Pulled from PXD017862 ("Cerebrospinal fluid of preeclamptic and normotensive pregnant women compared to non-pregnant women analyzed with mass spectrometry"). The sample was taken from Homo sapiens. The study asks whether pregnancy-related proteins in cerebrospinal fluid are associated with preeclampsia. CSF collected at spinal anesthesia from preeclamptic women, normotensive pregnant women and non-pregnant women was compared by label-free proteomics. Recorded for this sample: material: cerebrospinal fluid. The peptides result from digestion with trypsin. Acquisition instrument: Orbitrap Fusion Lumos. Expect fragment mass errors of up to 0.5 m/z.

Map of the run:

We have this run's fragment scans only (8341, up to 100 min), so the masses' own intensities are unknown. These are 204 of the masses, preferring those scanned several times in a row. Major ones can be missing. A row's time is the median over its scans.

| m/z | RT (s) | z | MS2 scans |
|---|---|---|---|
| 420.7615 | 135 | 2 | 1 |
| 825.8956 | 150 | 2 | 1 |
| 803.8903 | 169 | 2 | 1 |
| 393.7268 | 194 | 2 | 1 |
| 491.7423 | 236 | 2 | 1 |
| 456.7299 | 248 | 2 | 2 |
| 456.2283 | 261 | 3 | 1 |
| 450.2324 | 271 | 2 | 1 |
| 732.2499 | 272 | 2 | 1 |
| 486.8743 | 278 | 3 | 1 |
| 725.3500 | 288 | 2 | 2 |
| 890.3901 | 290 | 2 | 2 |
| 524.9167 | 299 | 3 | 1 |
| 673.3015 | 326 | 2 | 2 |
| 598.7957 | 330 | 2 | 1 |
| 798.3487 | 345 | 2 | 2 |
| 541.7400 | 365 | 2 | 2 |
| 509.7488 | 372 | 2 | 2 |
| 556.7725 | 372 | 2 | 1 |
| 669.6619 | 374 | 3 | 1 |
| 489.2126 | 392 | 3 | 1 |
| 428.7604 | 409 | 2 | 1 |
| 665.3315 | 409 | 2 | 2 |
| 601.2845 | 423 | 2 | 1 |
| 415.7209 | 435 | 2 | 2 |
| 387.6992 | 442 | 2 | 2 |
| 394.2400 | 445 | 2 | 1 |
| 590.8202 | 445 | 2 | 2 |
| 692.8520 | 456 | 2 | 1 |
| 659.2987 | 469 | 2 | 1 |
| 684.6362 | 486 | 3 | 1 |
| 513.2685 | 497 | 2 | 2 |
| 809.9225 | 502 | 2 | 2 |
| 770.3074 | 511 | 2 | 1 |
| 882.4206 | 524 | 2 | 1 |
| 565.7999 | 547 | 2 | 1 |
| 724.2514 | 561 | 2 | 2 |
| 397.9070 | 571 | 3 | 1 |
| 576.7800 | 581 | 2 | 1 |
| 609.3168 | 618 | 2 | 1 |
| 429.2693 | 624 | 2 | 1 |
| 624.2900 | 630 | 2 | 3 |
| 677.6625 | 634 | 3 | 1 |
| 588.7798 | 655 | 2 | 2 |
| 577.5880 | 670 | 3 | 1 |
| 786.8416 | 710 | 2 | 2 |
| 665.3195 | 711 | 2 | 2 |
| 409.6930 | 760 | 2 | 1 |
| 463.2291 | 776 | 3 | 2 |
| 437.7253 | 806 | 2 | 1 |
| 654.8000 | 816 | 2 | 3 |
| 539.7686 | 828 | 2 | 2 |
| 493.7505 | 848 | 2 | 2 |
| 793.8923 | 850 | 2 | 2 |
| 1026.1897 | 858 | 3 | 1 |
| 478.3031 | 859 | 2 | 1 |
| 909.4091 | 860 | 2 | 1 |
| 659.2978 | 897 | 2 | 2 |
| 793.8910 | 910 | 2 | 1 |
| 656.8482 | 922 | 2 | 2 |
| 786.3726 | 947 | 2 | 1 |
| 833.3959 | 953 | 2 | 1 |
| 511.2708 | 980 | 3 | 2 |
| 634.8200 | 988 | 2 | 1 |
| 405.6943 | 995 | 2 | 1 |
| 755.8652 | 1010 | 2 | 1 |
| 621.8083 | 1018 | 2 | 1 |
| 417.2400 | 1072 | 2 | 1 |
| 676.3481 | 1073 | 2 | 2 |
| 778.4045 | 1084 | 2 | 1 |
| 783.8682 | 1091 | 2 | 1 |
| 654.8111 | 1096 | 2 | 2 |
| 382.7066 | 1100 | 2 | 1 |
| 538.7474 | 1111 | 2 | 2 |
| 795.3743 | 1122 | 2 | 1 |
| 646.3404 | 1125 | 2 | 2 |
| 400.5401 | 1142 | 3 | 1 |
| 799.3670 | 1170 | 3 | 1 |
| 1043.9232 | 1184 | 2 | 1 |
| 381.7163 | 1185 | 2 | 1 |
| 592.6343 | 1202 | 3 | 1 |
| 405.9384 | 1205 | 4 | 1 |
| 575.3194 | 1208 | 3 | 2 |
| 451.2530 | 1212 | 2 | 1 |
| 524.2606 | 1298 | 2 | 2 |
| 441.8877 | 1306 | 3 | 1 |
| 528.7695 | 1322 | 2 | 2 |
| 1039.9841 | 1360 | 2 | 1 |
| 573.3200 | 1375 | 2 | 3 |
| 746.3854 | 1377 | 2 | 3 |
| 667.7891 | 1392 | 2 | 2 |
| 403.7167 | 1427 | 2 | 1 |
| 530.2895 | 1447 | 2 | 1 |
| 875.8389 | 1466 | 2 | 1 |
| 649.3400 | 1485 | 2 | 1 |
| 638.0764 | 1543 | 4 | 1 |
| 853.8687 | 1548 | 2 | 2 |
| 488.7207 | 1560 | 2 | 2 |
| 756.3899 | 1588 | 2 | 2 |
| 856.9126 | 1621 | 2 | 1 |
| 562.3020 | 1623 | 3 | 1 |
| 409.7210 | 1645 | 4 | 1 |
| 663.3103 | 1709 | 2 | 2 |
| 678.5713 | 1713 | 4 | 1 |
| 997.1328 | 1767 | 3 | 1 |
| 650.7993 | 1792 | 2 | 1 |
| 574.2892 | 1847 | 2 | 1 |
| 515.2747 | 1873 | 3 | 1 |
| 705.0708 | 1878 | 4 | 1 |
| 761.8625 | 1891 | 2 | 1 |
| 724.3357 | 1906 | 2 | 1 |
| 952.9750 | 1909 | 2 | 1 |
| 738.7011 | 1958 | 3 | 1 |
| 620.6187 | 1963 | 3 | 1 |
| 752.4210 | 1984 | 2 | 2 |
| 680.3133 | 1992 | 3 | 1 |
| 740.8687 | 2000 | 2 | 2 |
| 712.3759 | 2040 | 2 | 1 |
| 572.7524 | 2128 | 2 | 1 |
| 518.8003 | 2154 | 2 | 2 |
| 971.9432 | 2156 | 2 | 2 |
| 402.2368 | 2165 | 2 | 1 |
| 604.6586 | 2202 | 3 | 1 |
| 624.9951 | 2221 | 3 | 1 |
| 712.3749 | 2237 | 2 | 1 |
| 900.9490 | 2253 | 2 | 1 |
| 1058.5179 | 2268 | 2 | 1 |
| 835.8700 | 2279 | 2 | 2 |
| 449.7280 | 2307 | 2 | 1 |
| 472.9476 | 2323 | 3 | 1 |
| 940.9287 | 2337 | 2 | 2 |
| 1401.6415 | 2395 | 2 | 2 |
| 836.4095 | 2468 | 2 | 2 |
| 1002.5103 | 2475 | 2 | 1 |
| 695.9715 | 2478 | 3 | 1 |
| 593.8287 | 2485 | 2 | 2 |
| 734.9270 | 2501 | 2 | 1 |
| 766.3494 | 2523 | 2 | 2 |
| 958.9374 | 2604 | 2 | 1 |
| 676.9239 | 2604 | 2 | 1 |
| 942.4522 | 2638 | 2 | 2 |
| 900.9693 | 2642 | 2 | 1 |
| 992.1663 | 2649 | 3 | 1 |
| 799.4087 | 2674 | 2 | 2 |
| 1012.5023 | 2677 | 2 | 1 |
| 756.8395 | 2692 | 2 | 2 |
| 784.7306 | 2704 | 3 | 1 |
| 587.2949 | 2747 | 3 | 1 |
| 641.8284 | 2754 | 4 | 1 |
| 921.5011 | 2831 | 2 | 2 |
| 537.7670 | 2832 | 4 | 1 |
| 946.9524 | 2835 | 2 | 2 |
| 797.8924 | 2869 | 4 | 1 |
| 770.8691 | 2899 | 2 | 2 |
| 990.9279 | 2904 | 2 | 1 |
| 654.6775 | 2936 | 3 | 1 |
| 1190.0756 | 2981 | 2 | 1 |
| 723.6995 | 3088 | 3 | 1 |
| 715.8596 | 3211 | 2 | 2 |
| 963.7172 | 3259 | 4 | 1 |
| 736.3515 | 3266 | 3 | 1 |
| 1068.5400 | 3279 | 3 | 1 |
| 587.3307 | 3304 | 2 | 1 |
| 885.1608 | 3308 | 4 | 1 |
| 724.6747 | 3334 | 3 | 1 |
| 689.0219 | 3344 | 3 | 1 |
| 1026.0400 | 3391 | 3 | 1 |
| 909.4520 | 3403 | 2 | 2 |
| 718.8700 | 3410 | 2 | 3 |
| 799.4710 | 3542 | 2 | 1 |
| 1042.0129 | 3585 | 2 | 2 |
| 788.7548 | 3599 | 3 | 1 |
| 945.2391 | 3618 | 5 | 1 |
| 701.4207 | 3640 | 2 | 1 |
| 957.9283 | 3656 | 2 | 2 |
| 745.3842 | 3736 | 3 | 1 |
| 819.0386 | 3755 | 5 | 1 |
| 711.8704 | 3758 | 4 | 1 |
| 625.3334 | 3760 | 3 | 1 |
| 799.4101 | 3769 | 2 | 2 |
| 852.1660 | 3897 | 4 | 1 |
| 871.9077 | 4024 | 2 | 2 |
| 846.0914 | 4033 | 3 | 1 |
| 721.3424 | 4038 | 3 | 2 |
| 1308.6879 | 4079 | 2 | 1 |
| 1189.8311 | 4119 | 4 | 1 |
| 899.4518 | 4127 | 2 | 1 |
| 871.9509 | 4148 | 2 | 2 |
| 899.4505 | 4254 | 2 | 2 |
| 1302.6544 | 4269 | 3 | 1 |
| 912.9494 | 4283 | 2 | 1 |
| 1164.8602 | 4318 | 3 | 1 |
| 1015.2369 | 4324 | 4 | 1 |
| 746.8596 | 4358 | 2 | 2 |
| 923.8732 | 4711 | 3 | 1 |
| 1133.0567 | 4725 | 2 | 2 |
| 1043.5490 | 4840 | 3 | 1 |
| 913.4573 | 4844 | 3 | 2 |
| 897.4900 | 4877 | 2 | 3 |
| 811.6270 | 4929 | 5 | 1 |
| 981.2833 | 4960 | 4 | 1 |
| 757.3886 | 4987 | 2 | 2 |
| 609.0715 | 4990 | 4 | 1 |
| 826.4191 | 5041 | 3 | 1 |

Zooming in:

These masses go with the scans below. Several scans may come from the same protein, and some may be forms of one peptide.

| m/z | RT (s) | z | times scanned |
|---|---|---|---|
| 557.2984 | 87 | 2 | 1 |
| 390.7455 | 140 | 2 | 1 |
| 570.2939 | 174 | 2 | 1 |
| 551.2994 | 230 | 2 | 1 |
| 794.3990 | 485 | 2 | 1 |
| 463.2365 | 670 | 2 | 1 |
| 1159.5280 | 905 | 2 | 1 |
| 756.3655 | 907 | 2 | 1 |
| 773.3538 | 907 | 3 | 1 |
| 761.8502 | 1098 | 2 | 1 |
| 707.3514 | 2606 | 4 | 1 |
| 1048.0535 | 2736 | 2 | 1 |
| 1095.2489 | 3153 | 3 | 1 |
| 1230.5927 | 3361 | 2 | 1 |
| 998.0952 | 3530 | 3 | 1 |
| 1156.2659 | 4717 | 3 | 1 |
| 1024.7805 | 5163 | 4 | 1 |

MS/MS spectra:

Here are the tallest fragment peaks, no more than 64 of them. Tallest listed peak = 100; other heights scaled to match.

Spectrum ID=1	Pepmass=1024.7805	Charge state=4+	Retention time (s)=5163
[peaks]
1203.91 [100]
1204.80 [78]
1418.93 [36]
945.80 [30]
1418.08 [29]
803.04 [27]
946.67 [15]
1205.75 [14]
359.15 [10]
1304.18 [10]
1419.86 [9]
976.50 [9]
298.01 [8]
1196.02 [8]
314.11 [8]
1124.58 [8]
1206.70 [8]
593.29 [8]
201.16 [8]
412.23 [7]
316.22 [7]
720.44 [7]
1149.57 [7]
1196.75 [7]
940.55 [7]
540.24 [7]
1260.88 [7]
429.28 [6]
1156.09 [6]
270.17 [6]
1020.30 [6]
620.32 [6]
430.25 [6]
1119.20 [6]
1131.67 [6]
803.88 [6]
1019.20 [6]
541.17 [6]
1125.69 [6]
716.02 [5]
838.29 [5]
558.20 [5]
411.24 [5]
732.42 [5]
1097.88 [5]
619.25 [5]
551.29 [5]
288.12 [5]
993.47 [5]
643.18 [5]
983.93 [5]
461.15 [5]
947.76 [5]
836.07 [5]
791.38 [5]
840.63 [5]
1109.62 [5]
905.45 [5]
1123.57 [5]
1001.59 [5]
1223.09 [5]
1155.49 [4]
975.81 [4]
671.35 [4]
Peptide matches:
1. GTEAAGAMFLEAIPMSIPPEVKFNKPFVFLMIEQNTK	very likely, 90%
From: Alpha-1-antitrypsin (SERPINA1, P01009)
Peak annotations:
ion	m/z
b3-H2O	270.17
b3	288.12
b4	359.15
b5-H2O	412.23
b7-H2O	540.24
b7	558.20
y5	619.25
b8-H2O	671.35
y6	732.42
y20³⁺	803.04
y24³⁺	945.80
y8	976.50
y9	1123.57
b12	1149.57
y20²⁺	1203.91
y22²⁺	1304.18
y24²⁺	1418.08

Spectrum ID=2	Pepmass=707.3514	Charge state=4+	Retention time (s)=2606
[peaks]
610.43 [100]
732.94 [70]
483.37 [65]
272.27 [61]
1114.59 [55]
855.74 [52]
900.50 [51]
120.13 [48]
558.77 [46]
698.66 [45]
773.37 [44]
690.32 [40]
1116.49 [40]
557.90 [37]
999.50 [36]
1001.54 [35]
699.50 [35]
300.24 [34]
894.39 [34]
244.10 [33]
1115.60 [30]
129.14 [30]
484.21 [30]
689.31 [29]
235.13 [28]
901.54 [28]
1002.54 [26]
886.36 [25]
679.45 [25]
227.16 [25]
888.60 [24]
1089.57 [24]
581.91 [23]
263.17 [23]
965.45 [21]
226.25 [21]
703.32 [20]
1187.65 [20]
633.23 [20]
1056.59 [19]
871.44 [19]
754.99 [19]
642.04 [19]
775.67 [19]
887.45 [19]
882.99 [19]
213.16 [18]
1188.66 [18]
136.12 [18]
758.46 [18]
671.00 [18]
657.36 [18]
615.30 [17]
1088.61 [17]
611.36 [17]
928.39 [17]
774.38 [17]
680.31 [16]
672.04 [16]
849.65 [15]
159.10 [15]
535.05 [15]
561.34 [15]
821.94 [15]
Peptide matches:
1. FDTNSHNHDALLKNYGLLYC(cam)FRK	near certain, 99%
From: Chorionic somatomammotropin hormone 1 (CSH1, P0DML2) (or a close relative)
Peak annotations:
ion	m/z
Imm-F	120.13
y1-H2O	129.14
Imm-Y	136.12
a2	235.13
b2	263.17
b9²⁺	535.05
y4	610.43
y4 M+1	611.36
y18³⁺	754.99
y5	773.37
y5 M+1	774.38
y20³⁺	821.94
y21³⁺	855.74
y6	886.36
b22³⁺	894.39
y7	999.50
y8	1056.59

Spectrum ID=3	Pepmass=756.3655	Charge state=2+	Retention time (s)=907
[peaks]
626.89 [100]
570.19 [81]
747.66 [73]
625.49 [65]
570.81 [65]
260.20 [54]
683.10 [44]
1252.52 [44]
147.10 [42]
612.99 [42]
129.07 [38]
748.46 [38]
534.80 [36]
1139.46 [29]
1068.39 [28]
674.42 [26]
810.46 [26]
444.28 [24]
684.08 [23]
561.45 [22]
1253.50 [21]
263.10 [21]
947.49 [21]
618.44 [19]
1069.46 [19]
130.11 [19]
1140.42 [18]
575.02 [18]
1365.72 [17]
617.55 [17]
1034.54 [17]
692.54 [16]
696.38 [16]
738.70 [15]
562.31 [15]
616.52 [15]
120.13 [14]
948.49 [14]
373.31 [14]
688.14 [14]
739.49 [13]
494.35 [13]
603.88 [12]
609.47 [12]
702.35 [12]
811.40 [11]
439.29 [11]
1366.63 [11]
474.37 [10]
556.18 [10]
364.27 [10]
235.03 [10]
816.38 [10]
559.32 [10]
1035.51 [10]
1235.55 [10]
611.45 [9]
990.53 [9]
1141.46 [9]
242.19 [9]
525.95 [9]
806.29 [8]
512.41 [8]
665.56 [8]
Peptide matches:
1. FDTNSHNHDALLK	near certain, 99%
From: Chorionic somatomammotropin hormone 1 (CSH1, P0DML2) (or a close relative)
Peak annotations:
ion	m/z
y1-H2O	129.07
y1	147.10
a2	235.03
y2-H2O	242.19
y2	260.20
b2	263.10
b3	364.27
y3	373.31
y4	444.28
y8²⁺	474.37
b9²⁺	534.80
y5	559.32
b10²⁺	570.19
y10²⁺	575.02
y11²⁺	625.49
b11²⁺	626.89
y12²⁺	683.10
y6	696.38
b6	702.35
precursor-H2O²⁺	747.66
y7	810.46
y7 M+1	811.40
b7	816.38
y8	947.49
y8 M+1	948.49
y9	1034.54
y9 M+1	1035.51
b9	1068.39
b9 M+1	1069.46
b10	1139.46
b10 M+1	1140.42
b11-NH3	1235.55
b11	1252.52
b11 M+1	1253.50
b12	1365.72
b12 M+1	1366.63

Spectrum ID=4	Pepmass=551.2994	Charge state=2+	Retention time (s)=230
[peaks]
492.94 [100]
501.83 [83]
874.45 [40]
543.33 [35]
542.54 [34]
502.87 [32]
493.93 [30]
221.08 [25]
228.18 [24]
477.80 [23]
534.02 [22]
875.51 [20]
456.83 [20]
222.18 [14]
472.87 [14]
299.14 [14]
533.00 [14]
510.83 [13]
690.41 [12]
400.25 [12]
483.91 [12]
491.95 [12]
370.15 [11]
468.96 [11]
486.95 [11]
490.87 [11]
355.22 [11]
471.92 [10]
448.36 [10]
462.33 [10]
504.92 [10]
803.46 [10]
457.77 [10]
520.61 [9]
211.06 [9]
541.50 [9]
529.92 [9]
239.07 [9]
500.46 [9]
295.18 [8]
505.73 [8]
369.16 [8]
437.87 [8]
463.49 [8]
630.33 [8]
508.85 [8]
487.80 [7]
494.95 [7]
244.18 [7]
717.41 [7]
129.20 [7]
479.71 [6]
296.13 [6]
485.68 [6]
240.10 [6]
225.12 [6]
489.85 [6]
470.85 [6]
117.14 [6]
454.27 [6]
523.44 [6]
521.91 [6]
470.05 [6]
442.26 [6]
Peptide matches:
1. VQAIDQDKGK	very likely, 90%
From: Protocadherin Fat 2 (FAT2, Q9NYQ8)
Peak annotations:
ion	m/z
y1-H2O	129.20
b2-NH3	211.06
b2	228.18
b3	299.14
y8²⁺	437.87
y9-H2O²⁺	492.94
y9²⁺	501.83
precursor-H2O²⁺	542.54
y6	690.41
y7	803.46
y8	874.45
y8 M+1	875.51

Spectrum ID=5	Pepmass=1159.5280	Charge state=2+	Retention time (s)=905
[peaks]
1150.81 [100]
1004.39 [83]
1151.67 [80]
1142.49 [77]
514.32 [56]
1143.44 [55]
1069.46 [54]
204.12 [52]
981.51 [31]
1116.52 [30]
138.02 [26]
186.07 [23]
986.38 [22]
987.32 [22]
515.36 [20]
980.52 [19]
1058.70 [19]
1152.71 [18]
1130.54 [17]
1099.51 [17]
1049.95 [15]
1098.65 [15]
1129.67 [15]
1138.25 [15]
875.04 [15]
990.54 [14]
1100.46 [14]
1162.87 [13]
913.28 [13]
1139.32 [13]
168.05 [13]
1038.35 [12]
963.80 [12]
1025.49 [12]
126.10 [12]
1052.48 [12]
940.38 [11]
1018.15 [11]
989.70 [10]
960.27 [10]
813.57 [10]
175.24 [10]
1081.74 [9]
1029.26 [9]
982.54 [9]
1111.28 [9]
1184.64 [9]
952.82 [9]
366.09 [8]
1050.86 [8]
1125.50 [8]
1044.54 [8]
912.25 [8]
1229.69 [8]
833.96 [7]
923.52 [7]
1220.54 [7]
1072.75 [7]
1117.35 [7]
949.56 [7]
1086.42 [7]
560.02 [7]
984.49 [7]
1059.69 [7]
Peptide matches:
1. MAHGYGEESEEERGLEPGKGR	very likely, 90%
From: Secretogranin-1 (CHGB, P05060)
Peak annotations:
ion	m/z
y1 or a2	175.24
y5	514.32
y5 M+1	515.36
b5	560.02
y8	813.57
y19²⁺	1058.70
b20²⁺	1072.75
y10	1098.65
precursor-H2O²⁺	1150.81
b11	1220.54

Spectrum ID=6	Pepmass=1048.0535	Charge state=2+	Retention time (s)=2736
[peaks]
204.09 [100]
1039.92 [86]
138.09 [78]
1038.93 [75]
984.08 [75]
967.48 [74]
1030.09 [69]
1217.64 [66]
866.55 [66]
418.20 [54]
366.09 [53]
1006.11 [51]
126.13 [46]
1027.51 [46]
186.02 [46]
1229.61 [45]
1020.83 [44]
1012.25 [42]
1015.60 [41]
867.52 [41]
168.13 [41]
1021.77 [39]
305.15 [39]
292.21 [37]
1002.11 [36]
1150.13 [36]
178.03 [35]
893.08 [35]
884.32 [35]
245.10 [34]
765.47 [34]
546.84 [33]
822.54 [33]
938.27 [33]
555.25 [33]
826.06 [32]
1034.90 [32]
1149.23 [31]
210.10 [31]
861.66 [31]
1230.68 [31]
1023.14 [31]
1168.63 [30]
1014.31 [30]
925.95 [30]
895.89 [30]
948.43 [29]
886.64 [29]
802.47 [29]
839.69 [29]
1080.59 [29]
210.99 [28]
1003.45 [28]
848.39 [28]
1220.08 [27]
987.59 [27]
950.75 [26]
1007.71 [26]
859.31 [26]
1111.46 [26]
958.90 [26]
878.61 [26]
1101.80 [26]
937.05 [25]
Peptide matches:
1. MLYQNDLHLTPTLHLTGK	near certain, 99%
From: Contactin-2 (CNTN2, Q02246)
Peak annotations:
ion	m/z
y2	204.09
b2	245.10
y3	305.15
y4	418.20
y5	555.25
y8-H2O	848.39
y8	866.55
y8 M+1	867.52
b15²⁺	895.89
y16²⁺	925.95
y9	967.48
precursor-H2O²⁺	1038.93
y10	1080.59
b9-NH3	1111.46
y11	1217.64
b10	1229.61
b10 M+1	1230.68

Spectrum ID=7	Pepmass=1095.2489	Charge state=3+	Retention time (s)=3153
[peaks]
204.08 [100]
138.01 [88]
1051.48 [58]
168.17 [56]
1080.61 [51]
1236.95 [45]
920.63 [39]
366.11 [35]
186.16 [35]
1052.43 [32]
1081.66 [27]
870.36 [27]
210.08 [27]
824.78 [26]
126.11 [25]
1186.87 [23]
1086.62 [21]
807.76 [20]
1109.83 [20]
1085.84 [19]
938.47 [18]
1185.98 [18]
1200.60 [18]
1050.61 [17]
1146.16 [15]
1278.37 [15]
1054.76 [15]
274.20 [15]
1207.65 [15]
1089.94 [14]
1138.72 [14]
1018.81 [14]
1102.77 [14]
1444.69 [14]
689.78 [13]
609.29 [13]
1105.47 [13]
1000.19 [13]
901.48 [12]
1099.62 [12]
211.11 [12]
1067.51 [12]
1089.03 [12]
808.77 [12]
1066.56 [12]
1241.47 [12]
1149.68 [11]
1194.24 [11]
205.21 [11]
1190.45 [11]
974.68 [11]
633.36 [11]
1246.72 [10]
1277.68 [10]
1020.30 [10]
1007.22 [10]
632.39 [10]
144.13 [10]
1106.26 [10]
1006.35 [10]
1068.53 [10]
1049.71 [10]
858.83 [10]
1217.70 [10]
Peptide matches:
1. SLSALHGAGGSAGPPALPGAPAASAHPLPPGPLFSR	very likely, 90%
From: Neuronal pentraxin receptor (NPTXR, O95502)
Peak annotations:
ion	m/z
b6	609.29
y8 or b30³⁺	870.36
y19²⁺	920.63
b11	938.47
b13	1066.56
y10	1080.61
y10 M+1	1081.66
b26²⁺	1102.77
y23²⁺	1109.83
y11-NH3	1200.60
b28²⁺	1207.65
y11	1217.70
b17	1444.69

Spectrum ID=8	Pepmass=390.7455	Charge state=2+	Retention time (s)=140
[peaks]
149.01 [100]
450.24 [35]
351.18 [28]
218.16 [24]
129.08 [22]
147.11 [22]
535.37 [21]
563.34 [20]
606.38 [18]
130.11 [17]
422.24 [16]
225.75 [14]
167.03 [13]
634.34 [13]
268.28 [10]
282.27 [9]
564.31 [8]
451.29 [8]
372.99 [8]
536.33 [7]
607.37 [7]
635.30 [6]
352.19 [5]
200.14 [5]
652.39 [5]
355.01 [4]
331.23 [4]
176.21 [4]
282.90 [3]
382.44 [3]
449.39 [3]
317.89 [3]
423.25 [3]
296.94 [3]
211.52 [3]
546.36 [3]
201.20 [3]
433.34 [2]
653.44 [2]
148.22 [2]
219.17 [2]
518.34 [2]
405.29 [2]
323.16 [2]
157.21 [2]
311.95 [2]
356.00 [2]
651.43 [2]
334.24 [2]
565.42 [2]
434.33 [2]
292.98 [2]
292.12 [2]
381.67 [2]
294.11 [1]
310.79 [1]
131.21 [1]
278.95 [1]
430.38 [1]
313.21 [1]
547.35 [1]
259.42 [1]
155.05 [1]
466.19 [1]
Peptide matches:
1. RGHVLAK	very likely, 95%
From: Insulin-like growth factor 2 (IGF2, P01344)
Peak annotations:
ion	m/z
a1 or y1-H2O	129.08
y1	147.11
y2-H2O	200.14
y2	218.16
b4²⁺	225.75
b5²⁺	282.27
y3	331.23
b3	351.18
b3 M+1	352.19
a4	422.24
b4	450.24
b4 M+1	451.29
a5	535.37
b5-NH3	546.36
b5-NH3 M+1	547.35
b5	563.34
b5 M+1	564.31
a6 or y6-H2O	606.38
b6	634.34
b6 M+1	635.30

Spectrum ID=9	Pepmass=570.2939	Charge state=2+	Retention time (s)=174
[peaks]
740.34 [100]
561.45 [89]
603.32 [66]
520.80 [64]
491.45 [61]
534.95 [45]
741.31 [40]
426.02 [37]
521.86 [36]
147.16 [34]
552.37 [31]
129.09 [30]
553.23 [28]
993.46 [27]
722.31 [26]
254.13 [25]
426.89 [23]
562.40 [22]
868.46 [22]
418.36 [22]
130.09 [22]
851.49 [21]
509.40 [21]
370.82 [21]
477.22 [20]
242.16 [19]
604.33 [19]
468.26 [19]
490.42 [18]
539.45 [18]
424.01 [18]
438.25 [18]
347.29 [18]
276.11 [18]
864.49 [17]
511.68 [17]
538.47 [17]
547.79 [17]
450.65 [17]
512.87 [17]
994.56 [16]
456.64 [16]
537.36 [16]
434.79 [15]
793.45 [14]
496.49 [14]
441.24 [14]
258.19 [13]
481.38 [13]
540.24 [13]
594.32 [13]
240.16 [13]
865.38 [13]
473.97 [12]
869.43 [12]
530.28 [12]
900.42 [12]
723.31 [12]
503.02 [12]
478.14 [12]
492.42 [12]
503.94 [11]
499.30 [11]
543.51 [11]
Peptide matches:
1. ASLQHGQAAEK	near certain, 99%
From: Golgi-associated kinase 1B (GASK1B, Q6UWH4)
Peak annotations:
ion	m/z
y1-H2O	129.09
y1	147.16
b3-H2O	254.13
y2-H2O	258.19
y2	276.11
y3	347.29
y7²⁺	370.82
y4	418.36
y8²⁺	434.79
y9²⁺	491.45
y10²⁺	534.95
b5	537.36
precursor-H2O²⁺	561.45
b6	594.32
y6	603.32
y6 M+1	604.33
b7	722.31
y7	740.34
y7 M+1	741.31
b8	793.45
b9	864.49
y8	868.46
y8 M+1	869.43
b10	993.46
b10 M+1	994.56

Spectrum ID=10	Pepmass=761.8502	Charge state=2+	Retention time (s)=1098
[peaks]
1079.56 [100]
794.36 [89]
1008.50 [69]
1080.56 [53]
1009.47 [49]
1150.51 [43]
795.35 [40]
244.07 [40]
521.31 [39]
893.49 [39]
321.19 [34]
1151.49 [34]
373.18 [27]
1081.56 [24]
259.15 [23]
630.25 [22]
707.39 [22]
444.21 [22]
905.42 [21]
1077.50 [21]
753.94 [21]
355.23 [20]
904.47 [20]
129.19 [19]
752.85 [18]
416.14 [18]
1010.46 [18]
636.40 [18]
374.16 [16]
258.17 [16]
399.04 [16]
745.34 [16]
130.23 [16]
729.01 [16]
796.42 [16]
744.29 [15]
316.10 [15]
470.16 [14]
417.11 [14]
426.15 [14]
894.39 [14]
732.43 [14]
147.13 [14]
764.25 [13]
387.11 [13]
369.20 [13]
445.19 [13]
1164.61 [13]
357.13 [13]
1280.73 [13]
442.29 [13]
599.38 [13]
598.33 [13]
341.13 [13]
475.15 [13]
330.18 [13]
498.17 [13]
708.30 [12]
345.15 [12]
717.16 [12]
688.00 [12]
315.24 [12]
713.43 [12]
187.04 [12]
Peptide matches:
1. ERSSSC(cam)GSGGGGISPK	very likely, 90%
From: E3 ubiquitin-protein ligase CHFR (CHFR, Q96EP1)
Peak annotations:
ion	m/z
y1-H2O	129.19
y1	147.13
y2	244.07
a2	258.17
a3	345.15
b3-H2O	355.23
b3	373.18
b4-H2O	442.29
y4	444.21
y7-NH3	598.33
b6	707.39
b6 M+1	708.30
precursor-H2O²⁺	752.85
b7	764.25
b12	1079.56
b12 M+1	1080.56
y13	1150.51
y13 M+1	1151.49

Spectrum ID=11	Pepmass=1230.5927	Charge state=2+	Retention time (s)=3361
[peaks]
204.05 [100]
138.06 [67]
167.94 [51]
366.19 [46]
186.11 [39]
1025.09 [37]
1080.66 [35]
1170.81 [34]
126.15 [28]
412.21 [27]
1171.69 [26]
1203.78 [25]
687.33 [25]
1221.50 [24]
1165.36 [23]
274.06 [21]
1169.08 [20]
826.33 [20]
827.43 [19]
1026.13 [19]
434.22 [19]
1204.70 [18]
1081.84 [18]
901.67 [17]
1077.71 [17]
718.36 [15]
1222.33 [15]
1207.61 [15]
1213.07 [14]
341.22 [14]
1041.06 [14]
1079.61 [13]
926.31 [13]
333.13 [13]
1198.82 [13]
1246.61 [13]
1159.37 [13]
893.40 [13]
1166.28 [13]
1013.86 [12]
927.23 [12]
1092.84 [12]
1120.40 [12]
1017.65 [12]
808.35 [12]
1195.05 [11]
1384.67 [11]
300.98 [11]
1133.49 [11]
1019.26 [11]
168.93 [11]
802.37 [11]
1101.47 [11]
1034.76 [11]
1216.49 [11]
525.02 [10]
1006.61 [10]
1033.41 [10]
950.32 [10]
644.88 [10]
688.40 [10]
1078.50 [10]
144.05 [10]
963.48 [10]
Peptide matches:
1. APDQPGEGVLLHYSYDNGITWK	very likely, 90%
From: Reelin (RELN, P78509)
Peak annotations:
ion	m/z
y2	333.13
b4	412.21
y3	434.22
y6	718.36
y18²⁺	1025.09
b11	1077.71
y21²⁺	1195.05
precursor-H2O²⁺	1221.50
y10	1246.61

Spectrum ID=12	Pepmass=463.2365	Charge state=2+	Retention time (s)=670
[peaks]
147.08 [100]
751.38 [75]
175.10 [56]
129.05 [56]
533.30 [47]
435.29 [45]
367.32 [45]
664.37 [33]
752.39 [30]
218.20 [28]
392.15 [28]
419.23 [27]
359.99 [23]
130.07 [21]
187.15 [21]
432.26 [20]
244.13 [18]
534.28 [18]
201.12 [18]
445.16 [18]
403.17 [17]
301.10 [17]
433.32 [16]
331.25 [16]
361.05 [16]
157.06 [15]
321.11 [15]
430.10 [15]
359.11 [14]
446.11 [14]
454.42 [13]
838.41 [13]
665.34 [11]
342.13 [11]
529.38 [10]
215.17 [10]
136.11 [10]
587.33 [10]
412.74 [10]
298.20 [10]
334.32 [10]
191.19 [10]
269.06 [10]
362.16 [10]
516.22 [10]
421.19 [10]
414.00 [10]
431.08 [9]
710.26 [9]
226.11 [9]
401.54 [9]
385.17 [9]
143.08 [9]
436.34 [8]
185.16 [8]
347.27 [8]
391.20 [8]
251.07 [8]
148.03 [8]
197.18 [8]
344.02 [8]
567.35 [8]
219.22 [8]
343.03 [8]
Peptide matches:
1. SSSMTTLAK	near certain, 99%
From: UPF0606 protein KIAA1549L (KIAA1549L, Q6ZVL6)
Peak annotations:
ion	m/z
y1-H2O	129.05
y1 or a2	147.08
b2-H2O	157.06
b2	175.10
y2-NH3	201.12
y2	218.20
b3-H2O	244.13
y3	331.25
y7-H2O²⁺	367.32
y4	432.26
precursor-H2O²⁺	454.42
y5	533.30
y5 M+1	534.28
a6	567.35
y6	664.37
y6 M+1	665.34
y7	751.38
y7 M+1	752.39
y8	838.41

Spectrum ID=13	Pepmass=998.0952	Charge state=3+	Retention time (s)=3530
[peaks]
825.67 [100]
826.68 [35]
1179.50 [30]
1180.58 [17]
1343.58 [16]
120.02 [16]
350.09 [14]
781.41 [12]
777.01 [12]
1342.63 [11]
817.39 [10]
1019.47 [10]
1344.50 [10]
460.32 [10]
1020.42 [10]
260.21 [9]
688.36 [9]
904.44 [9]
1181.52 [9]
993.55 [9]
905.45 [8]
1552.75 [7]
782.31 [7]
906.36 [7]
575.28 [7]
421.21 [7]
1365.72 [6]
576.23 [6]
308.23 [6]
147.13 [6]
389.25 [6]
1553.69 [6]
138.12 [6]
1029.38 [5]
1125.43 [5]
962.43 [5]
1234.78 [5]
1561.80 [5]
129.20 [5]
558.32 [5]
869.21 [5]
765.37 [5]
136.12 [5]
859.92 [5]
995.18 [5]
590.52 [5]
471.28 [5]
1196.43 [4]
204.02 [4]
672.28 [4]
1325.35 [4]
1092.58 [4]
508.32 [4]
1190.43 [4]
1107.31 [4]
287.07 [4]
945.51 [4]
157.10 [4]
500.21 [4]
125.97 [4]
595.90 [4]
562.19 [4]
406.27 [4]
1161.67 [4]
Peptide matches: unassigned

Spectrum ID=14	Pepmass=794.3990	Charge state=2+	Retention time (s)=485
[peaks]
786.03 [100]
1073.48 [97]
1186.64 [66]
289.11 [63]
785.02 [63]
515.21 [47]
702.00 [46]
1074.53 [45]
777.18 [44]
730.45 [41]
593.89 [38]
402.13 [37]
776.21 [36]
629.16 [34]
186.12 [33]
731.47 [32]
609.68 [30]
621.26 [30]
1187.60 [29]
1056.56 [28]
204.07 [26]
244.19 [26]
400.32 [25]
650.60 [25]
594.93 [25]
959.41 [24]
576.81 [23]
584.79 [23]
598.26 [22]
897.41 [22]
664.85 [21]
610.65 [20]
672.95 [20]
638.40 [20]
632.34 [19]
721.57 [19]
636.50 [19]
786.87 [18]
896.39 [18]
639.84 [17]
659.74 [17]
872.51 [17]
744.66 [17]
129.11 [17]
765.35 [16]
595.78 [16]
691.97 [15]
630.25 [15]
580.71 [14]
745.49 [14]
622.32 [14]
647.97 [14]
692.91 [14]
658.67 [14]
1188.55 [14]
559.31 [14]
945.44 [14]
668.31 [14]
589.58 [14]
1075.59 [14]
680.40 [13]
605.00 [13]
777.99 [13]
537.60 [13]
Peptide matches:
1. GQCIINSNKDDRPK	near certain, 99%
From: Afamin (AFM, P43652)
Peak annotations:
ion	m/z
y1-H2O	129.11
b2	186.12
y2	244.19
b3	289.11
y3	400.32
b4	402.13
b5 or y4	515.21
y10²⁺	593.89
b6	629.16
y11²⁺	650.60
b12²⁺	672.95
y12²⁺	702.00
precursor-H2O²⁺	785.02
y7	872.51
y8	959.41
y9	1073.48
y9 M+1	1074.53
y10	1186.64
y10 M+1	1187.60

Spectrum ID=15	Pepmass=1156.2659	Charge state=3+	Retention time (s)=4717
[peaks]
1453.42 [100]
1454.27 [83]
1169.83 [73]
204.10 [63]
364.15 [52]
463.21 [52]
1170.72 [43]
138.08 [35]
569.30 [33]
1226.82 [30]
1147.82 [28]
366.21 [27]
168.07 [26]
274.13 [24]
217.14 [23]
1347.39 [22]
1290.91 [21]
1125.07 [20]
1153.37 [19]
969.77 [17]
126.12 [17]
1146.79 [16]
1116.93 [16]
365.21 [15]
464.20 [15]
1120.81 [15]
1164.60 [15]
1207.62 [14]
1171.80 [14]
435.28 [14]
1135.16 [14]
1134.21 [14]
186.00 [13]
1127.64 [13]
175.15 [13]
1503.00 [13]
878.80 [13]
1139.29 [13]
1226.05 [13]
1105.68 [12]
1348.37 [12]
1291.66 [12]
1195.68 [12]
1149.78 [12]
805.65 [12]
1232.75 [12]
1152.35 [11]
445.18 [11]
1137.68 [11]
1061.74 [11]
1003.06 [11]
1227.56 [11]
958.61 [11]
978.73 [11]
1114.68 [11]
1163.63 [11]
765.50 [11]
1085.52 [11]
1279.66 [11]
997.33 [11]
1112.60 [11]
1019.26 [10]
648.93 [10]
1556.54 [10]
Peptide matches:
1. SEFVVPDLELPSWLTTGNYRIESVLSSSGKR	very likely, 90%
From: Ganglioside GM2 activator (GM2A, P17900)
Peak annotations:
ion	m/z
y1	175.15
b2	217.14
b3	364.15
b3 M+1	365.21
b4-H2O	445.18
b4	463.21
b4 M+1	464.20
y30³⁺	1127.64
b20²⁺	1153.37
y21²⁺	1169.83
y22²⁺	1226.05
y23²⁺	1290.91
y24²⁺	1347.39
y26²⁺	1453.42
y27²⁺	1503.00

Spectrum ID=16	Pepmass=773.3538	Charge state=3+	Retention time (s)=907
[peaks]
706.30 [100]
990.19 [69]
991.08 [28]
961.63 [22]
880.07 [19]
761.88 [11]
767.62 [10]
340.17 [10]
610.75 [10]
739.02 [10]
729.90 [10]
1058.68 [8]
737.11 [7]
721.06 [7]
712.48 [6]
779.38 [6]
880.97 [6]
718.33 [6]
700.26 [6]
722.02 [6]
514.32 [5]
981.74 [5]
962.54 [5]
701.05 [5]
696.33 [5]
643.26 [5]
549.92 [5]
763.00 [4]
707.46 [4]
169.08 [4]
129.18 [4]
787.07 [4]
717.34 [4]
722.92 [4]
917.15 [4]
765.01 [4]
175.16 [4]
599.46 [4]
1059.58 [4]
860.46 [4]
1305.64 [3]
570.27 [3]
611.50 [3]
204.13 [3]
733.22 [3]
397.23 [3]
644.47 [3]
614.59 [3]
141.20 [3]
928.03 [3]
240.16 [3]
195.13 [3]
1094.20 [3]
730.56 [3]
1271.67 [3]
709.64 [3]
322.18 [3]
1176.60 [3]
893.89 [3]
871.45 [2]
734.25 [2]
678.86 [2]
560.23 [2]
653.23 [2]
Same neutral mass as scan 5, in a different charge state and at about the same time. The peaks in common include scan 5's b5, y5 and y19²⁺.
Peptide matches:
1. MAHGYGEESEEERGLEPGKGR	near certain, 99%
From: Secretogranin-1 (CHGB, P05060)
Peak annotations:
ion	m/z
b3	340.17
b4	397.23
y5	514.32
y10²⁺	549.92
b5	560.23
b11²⁺	610.75
y11²⁺	614.59
y6	643.26
y12²⁺	678.86
y19³⁺	706.30
y20³⁺	729.90
precursor-H2O³⁺	767.62
y14²⁺	787.07
y16²⁺	880.07
y17²⁺	961.63
y18²⁺	990.19
y19²⁺	1058.68
y20²⁺	1094.20

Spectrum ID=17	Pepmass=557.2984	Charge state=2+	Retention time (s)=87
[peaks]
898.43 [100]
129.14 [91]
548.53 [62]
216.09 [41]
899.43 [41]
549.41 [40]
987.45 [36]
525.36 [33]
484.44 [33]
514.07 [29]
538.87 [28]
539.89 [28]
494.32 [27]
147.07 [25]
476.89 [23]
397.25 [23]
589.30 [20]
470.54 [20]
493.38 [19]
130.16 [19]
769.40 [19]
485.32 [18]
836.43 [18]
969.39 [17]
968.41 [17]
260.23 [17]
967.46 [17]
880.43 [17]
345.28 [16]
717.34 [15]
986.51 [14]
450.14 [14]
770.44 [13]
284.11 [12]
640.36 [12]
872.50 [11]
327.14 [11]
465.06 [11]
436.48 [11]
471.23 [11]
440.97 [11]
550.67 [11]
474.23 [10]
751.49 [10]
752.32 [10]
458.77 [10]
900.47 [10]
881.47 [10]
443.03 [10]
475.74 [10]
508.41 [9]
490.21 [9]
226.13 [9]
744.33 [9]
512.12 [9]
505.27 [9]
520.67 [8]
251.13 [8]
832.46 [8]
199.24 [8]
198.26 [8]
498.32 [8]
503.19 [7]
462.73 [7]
Peptide matches:
1. SKEEDKHLK	near certain, 99%
From: Osteopontin (SPP1, P10451)
Peak annotations:
ion	m/z
y1-H2O	129.14
y1	147.07
b2-H2O	198.26
b2-NH3	199.24
b2	216.09
y2	260.23
b3-H2O	327.14
b3	345.28
y3	397.25
b4	474.23
b8²⁺	484.44
y4	525.36
precursor-H2O²⁺	548.53
b5	589.30
y5	640.36
b6	717.34
y6	769.40
b7-H2O	836.43
y7-H2O	880.43
y7-H2O M+1	881.47
y7	898.43
y7 M+1	899.43
b8	967.46

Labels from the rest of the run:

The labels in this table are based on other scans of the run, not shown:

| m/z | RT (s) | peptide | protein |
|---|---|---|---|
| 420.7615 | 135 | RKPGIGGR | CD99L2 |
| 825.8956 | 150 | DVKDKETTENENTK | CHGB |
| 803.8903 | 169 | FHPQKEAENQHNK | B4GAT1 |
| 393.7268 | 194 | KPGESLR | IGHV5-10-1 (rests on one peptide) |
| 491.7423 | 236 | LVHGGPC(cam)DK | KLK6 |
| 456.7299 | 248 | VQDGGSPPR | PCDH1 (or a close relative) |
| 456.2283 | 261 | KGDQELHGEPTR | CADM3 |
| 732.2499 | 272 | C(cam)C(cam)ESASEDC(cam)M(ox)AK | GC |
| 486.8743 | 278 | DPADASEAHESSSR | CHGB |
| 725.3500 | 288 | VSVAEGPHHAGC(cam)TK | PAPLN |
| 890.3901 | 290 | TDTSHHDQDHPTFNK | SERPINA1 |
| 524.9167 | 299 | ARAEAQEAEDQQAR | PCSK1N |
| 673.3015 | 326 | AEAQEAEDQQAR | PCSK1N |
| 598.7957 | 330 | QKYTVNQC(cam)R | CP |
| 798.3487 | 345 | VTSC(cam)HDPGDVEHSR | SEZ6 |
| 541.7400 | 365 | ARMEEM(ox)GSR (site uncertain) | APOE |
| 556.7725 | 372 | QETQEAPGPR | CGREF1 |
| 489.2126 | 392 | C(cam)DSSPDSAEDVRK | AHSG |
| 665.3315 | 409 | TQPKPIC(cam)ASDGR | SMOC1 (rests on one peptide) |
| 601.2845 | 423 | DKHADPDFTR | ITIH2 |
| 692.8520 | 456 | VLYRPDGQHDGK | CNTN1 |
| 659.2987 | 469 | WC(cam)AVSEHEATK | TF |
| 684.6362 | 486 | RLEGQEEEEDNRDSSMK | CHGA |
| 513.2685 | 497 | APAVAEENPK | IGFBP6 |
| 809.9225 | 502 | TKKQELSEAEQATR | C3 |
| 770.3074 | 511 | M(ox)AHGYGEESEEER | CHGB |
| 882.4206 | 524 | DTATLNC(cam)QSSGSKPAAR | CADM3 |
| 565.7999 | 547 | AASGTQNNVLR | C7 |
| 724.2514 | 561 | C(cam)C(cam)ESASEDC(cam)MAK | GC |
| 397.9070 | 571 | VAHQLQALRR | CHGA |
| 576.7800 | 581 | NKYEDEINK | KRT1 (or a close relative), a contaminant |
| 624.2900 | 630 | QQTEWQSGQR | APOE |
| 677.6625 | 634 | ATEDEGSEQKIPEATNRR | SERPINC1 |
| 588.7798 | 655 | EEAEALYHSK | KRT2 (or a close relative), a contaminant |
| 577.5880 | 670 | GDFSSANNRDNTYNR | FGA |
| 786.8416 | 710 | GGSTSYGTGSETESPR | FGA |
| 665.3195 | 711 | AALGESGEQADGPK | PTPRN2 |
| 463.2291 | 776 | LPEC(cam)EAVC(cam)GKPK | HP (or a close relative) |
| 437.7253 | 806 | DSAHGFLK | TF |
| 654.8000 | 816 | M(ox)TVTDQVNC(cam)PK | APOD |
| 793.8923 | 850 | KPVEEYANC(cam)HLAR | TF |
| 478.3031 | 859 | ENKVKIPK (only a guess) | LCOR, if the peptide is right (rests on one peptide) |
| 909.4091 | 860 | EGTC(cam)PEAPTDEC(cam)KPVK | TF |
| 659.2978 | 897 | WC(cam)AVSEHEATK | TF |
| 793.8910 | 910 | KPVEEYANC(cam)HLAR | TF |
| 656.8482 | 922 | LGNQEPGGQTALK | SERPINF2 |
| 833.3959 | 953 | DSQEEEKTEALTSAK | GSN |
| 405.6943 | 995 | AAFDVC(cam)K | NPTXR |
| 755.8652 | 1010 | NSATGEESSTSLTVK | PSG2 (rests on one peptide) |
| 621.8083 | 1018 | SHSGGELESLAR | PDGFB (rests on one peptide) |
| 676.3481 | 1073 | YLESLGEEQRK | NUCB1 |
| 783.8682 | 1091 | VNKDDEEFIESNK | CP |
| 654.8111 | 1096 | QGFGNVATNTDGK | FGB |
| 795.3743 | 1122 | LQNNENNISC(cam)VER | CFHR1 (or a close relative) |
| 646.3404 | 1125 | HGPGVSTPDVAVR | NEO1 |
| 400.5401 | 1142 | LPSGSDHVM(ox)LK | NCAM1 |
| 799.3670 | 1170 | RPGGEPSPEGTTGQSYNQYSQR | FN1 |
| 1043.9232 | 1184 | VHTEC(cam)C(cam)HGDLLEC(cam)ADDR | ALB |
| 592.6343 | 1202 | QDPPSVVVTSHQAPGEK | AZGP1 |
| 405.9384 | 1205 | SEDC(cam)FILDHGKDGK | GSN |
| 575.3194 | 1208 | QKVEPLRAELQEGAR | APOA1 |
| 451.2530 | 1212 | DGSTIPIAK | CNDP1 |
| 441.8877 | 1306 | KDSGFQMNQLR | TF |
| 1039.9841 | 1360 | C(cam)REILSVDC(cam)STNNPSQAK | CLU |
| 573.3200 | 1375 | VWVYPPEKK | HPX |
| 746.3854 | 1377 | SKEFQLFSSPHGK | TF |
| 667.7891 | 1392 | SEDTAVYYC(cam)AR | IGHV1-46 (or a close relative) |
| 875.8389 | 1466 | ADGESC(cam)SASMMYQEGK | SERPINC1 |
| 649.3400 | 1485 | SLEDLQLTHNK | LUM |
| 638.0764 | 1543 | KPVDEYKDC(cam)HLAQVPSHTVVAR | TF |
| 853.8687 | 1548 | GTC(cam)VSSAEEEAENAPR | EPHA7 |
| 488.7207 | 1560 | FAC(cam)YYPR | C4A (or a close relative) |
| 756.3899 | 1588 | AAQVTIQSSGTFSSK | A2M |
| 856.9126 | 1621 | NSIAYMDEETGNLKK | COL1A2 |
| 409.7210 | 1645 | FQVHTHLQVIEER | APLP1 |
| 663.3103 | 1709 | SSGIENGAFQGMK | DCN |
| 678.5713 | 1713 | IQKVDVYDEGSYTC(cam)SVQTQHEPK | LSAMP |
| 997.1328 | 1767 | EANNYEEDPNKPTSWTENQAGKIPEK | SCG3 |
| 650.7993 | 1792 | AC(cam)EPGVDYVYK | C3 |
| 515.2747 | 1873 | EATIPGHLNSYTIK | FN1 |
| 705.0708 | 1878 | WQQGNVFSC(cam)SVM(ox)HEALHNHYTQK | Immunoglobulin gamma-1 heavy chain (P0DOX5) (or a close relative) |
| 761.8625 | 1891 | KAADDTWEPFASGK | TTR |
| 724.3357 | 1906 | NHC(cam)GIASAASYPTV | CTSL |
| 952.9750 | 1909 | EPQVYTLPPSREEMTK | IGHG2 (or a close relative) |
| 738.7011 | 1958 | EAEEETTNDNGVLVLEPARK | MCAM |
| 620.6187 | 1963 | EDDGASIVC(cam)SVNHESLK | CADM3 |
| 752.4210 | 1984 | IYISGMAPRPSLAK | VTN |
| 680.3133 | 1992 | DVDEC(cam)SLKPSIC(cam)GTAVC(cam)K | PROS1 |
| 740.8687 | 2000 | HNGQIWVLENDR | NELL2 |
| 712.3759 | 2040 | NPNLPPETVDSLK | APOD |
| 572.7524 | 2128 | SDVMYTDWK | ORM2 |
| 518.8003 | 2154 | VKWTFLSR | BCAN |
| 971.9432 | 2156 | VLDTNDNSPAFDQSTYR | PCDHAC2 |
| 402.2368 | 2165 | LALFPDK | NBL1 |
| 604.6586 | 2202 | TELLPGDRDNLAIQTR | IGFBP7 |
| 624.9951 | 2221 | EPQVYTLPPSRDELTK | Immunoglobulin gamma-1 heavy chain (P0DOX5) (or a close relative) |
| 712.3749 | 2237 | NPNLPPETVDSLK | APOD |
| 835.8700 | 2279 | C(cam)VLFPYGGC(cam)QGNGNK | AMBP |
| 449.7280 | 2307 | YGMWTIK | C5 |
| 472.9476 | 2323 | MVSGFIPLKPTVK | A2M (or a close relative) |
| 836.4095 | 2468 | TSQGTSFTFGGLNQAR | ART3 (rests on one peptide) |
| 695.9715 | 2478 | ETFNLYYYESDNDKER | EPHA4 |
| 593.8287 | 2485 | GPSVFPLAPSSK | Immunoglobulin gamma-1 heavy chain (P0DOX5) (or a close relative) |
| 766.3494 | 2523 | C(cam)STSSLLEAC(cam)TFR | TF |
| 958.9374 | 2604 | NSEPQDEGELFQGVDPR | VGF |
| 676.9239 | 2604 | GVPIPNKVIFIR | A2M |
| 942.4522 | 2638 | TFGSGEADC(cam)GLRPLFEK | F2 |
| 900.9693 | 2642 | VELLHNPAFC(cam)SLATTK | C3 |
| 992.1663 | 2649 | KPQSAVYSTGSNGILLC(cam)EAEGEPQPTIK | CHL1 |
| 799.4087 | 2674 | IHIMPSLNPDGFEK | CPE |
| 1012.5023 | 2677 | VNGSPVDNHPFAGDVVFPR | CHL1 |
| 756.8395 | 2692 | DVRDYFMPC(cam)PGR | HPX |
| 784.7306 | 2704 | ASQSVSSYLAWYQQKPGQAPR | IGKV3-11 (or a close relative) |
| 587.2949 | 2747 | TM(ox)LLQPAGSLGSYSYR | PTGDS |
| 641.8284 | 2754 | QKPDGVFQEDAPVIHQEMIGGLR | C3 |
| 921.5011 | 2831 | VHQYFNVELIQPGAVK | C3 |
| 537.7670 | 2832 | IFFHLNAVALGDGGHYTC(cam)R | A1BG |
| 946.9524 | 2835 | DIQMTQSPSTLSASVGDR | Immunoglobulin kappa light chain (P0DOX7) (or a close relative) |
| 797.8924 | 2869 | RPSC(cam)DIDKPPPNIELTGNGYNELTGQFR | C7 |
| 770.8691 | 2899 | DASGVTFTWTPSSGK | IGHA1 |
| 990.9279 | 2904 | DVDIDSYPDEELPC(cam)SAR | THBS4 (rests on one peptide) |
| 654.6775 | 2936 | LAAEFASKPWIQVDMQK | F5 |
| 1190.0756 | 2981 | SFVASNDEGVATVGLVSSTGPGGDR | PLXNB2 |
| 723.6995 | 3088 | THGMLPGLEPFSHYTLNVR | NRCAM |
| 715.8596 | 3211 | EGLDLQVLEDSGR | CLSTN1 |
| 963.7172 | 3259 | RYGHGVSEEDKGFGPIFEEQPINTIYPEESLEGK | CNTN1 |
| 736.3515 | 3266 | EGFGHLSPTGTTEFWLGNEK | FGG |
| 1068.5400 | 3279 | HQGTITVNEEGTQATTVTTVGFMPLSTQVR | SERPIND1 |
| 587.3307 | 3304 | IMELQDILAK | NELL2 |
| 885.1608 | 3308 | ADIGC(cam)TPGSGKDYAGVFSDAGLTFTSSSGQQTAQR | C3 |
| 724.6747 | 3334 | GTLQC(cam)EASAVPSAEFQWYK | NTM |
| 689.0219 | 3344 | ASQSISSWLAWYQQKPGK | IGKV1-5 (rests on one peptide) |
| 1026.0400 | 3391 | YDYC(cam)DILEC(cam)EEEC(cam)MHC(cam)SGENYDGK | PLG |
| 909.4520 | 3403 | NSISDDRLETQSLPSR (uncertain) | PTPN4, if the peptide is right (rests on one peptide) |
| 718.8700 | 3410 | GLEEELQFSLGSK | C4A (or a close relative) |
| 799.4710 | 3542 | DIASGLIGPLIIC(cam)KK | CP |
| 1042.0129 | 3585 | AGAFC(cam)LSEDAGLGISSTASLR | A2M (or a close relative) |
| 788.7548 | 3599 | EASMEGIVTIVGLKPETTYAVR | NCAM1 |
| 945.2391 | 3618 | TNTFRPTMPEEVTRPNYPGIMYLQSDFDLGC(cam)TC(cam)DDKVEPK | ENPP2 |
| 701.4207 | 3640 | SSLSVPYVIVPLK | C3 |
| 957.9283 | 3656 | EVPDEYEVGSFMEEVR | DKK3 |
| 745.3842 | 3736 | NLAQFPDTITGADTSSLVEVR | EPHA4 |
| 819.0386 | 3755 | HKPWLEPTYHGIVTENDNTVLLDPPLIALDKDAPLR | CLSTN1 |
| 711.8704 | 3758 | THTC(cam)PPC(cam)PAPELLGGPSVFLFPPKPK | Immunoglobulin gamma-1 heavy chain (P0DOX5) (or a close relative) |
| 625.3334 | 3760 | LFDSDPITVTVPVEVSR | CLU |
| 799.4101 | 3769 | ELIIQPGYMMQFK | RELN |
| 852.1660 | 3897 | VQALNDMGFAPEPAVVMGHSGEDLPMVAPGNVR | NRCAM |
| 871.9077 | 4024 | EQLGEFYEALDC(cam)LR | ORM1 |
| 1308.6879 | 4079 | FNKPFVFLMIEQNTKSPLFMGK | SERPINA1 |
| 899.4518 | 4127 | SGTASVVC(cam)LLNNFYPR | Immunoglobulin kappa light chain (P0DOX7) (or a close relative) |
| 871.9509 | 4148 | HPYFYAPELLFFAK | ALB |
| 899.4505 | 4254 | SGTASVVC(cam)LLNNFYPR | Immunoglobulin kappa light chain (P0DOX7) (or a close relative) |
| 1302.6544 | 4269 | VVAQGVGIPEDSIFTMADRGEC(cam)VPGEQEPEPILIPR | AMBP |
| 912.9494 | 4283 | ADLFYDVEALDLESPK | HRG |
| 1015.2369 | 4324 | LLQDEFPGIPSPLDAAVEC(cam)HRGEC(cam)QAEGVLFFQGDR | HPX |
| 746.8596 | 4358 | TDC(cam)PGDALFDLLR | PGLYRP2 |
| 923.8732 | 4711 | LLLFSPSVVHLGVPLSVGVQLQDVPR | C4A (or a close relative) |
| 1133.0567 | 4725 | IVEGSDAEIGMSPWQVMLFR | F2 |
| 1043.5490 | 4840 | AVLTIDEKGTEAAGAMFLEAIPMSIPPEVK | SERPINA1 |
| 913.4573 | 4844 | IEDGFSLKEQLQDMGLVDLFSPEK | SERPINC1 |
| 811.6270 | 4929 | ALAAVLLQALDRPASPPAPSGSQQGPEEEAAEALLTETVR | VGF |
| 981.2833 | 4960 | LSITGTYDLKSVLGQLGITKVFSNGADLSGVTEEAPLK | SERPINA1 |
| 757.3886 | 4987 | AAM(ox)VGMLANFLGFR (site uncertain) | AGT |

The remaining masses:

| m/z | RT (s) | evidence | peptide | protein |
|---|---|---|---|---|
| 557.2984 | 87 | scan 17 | SKEEDKHLK | SPP1 |
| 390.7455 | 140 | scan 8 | RGHVLAK | IGF2 |
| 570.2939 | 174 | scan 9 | ASLQHGQAAEK | GASK1B |
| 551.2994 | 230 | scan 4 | VQAIDQDKGK | FAT2 |
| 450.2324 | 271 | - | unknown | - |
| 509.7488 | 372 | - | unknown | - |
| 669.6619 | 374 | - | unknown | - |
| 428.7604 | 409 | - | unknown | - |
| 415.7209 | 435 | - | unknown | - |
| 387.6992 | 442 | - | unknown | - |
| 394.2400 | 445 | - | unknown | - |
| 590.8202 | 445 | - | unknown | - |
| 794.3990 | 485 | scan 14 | GQCIINSNKDDRPK | AFM |
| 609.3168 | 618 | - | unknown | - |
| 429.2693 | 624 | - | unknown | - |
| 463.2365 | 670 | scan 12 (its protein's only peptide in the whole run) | SSSMTTLAK | KIAA1549L (rests on one peptide) |
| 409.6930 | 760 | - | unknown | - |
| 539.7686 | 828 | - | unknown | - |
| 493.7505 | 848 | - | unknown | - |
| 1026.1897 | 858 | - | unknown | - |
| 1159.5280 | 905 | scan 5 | MAHGYGEESEEERGLEPGKGR | CHGB |
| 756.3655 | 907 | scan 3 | FDTNSHNHDALLK | CSH1 (or a close relative) |
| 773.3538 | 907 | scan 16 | MAHGYGEESEEERGLEPGKGR | CHGB |
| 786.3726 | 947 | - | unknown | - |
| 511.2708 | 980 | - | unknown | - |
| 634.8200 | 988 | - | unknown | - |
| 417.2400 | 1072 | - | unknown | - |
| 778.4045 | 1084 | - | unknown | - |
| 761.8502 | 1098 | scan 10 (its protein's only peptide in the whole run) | ERSSSC(cam)GSGGGGISPK | CHFR (rests on one peptide) |
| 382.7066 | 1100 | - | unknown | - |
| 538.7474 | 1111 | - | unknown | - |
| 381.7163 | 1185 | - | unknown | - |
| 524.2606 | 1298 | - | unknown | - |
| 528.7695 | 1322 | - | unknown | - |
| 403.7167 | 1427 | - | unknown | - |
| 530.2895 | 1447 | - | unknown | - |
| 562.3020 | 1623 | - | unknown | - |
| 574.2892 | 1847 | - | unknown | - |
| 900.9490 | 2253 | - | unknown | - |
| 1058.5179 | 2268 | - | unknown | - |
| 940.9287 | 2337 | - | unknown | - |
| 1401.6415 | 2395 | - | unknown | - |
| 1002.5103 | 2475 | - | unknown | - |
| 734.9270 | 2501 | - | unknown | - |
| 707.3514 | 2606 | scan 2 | FDTNSHNHDALLKNYGLLYC(cam)FRK | CSH1 (or a close relative) |
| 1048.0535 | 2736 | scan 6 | MLYQNDLHLTPTLHLTGK | CNTN2 |
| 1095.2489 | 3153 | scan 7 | SLSALHGAGGSAGPPALPGAPAASAHPLPPGPLFSR | NPTXR |
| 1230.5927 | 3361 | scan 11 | APDQPGEGVLLHYSYDNGITWK | RELN |
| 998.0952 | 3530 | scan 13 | unknown | - |
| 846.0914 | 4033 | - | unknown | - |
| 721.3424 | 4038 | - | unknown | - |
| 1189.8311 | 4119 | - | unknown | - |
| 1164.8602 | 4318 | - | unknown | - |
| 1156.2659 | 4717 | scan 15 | SEFVVPDLELPSWLTTGNYRIESVLSSSGKR | GM2A |
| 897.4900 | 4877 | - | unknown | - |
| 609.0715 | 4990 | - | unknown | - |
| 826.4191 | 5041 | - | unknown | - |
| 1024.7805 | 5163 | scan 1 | GTEAAGAMFLEAIPMSIPPEVKFNKPFVFLMIEQNTK | SERPINA1 |

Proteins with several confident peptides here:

- Scans 2 and 3: 2 peptides of Chorionic somatomammotropin hormone 1 (CSH1, P0DML2). These scans cover residues 172-194 of its 217 residues. Each could also come from a close relative.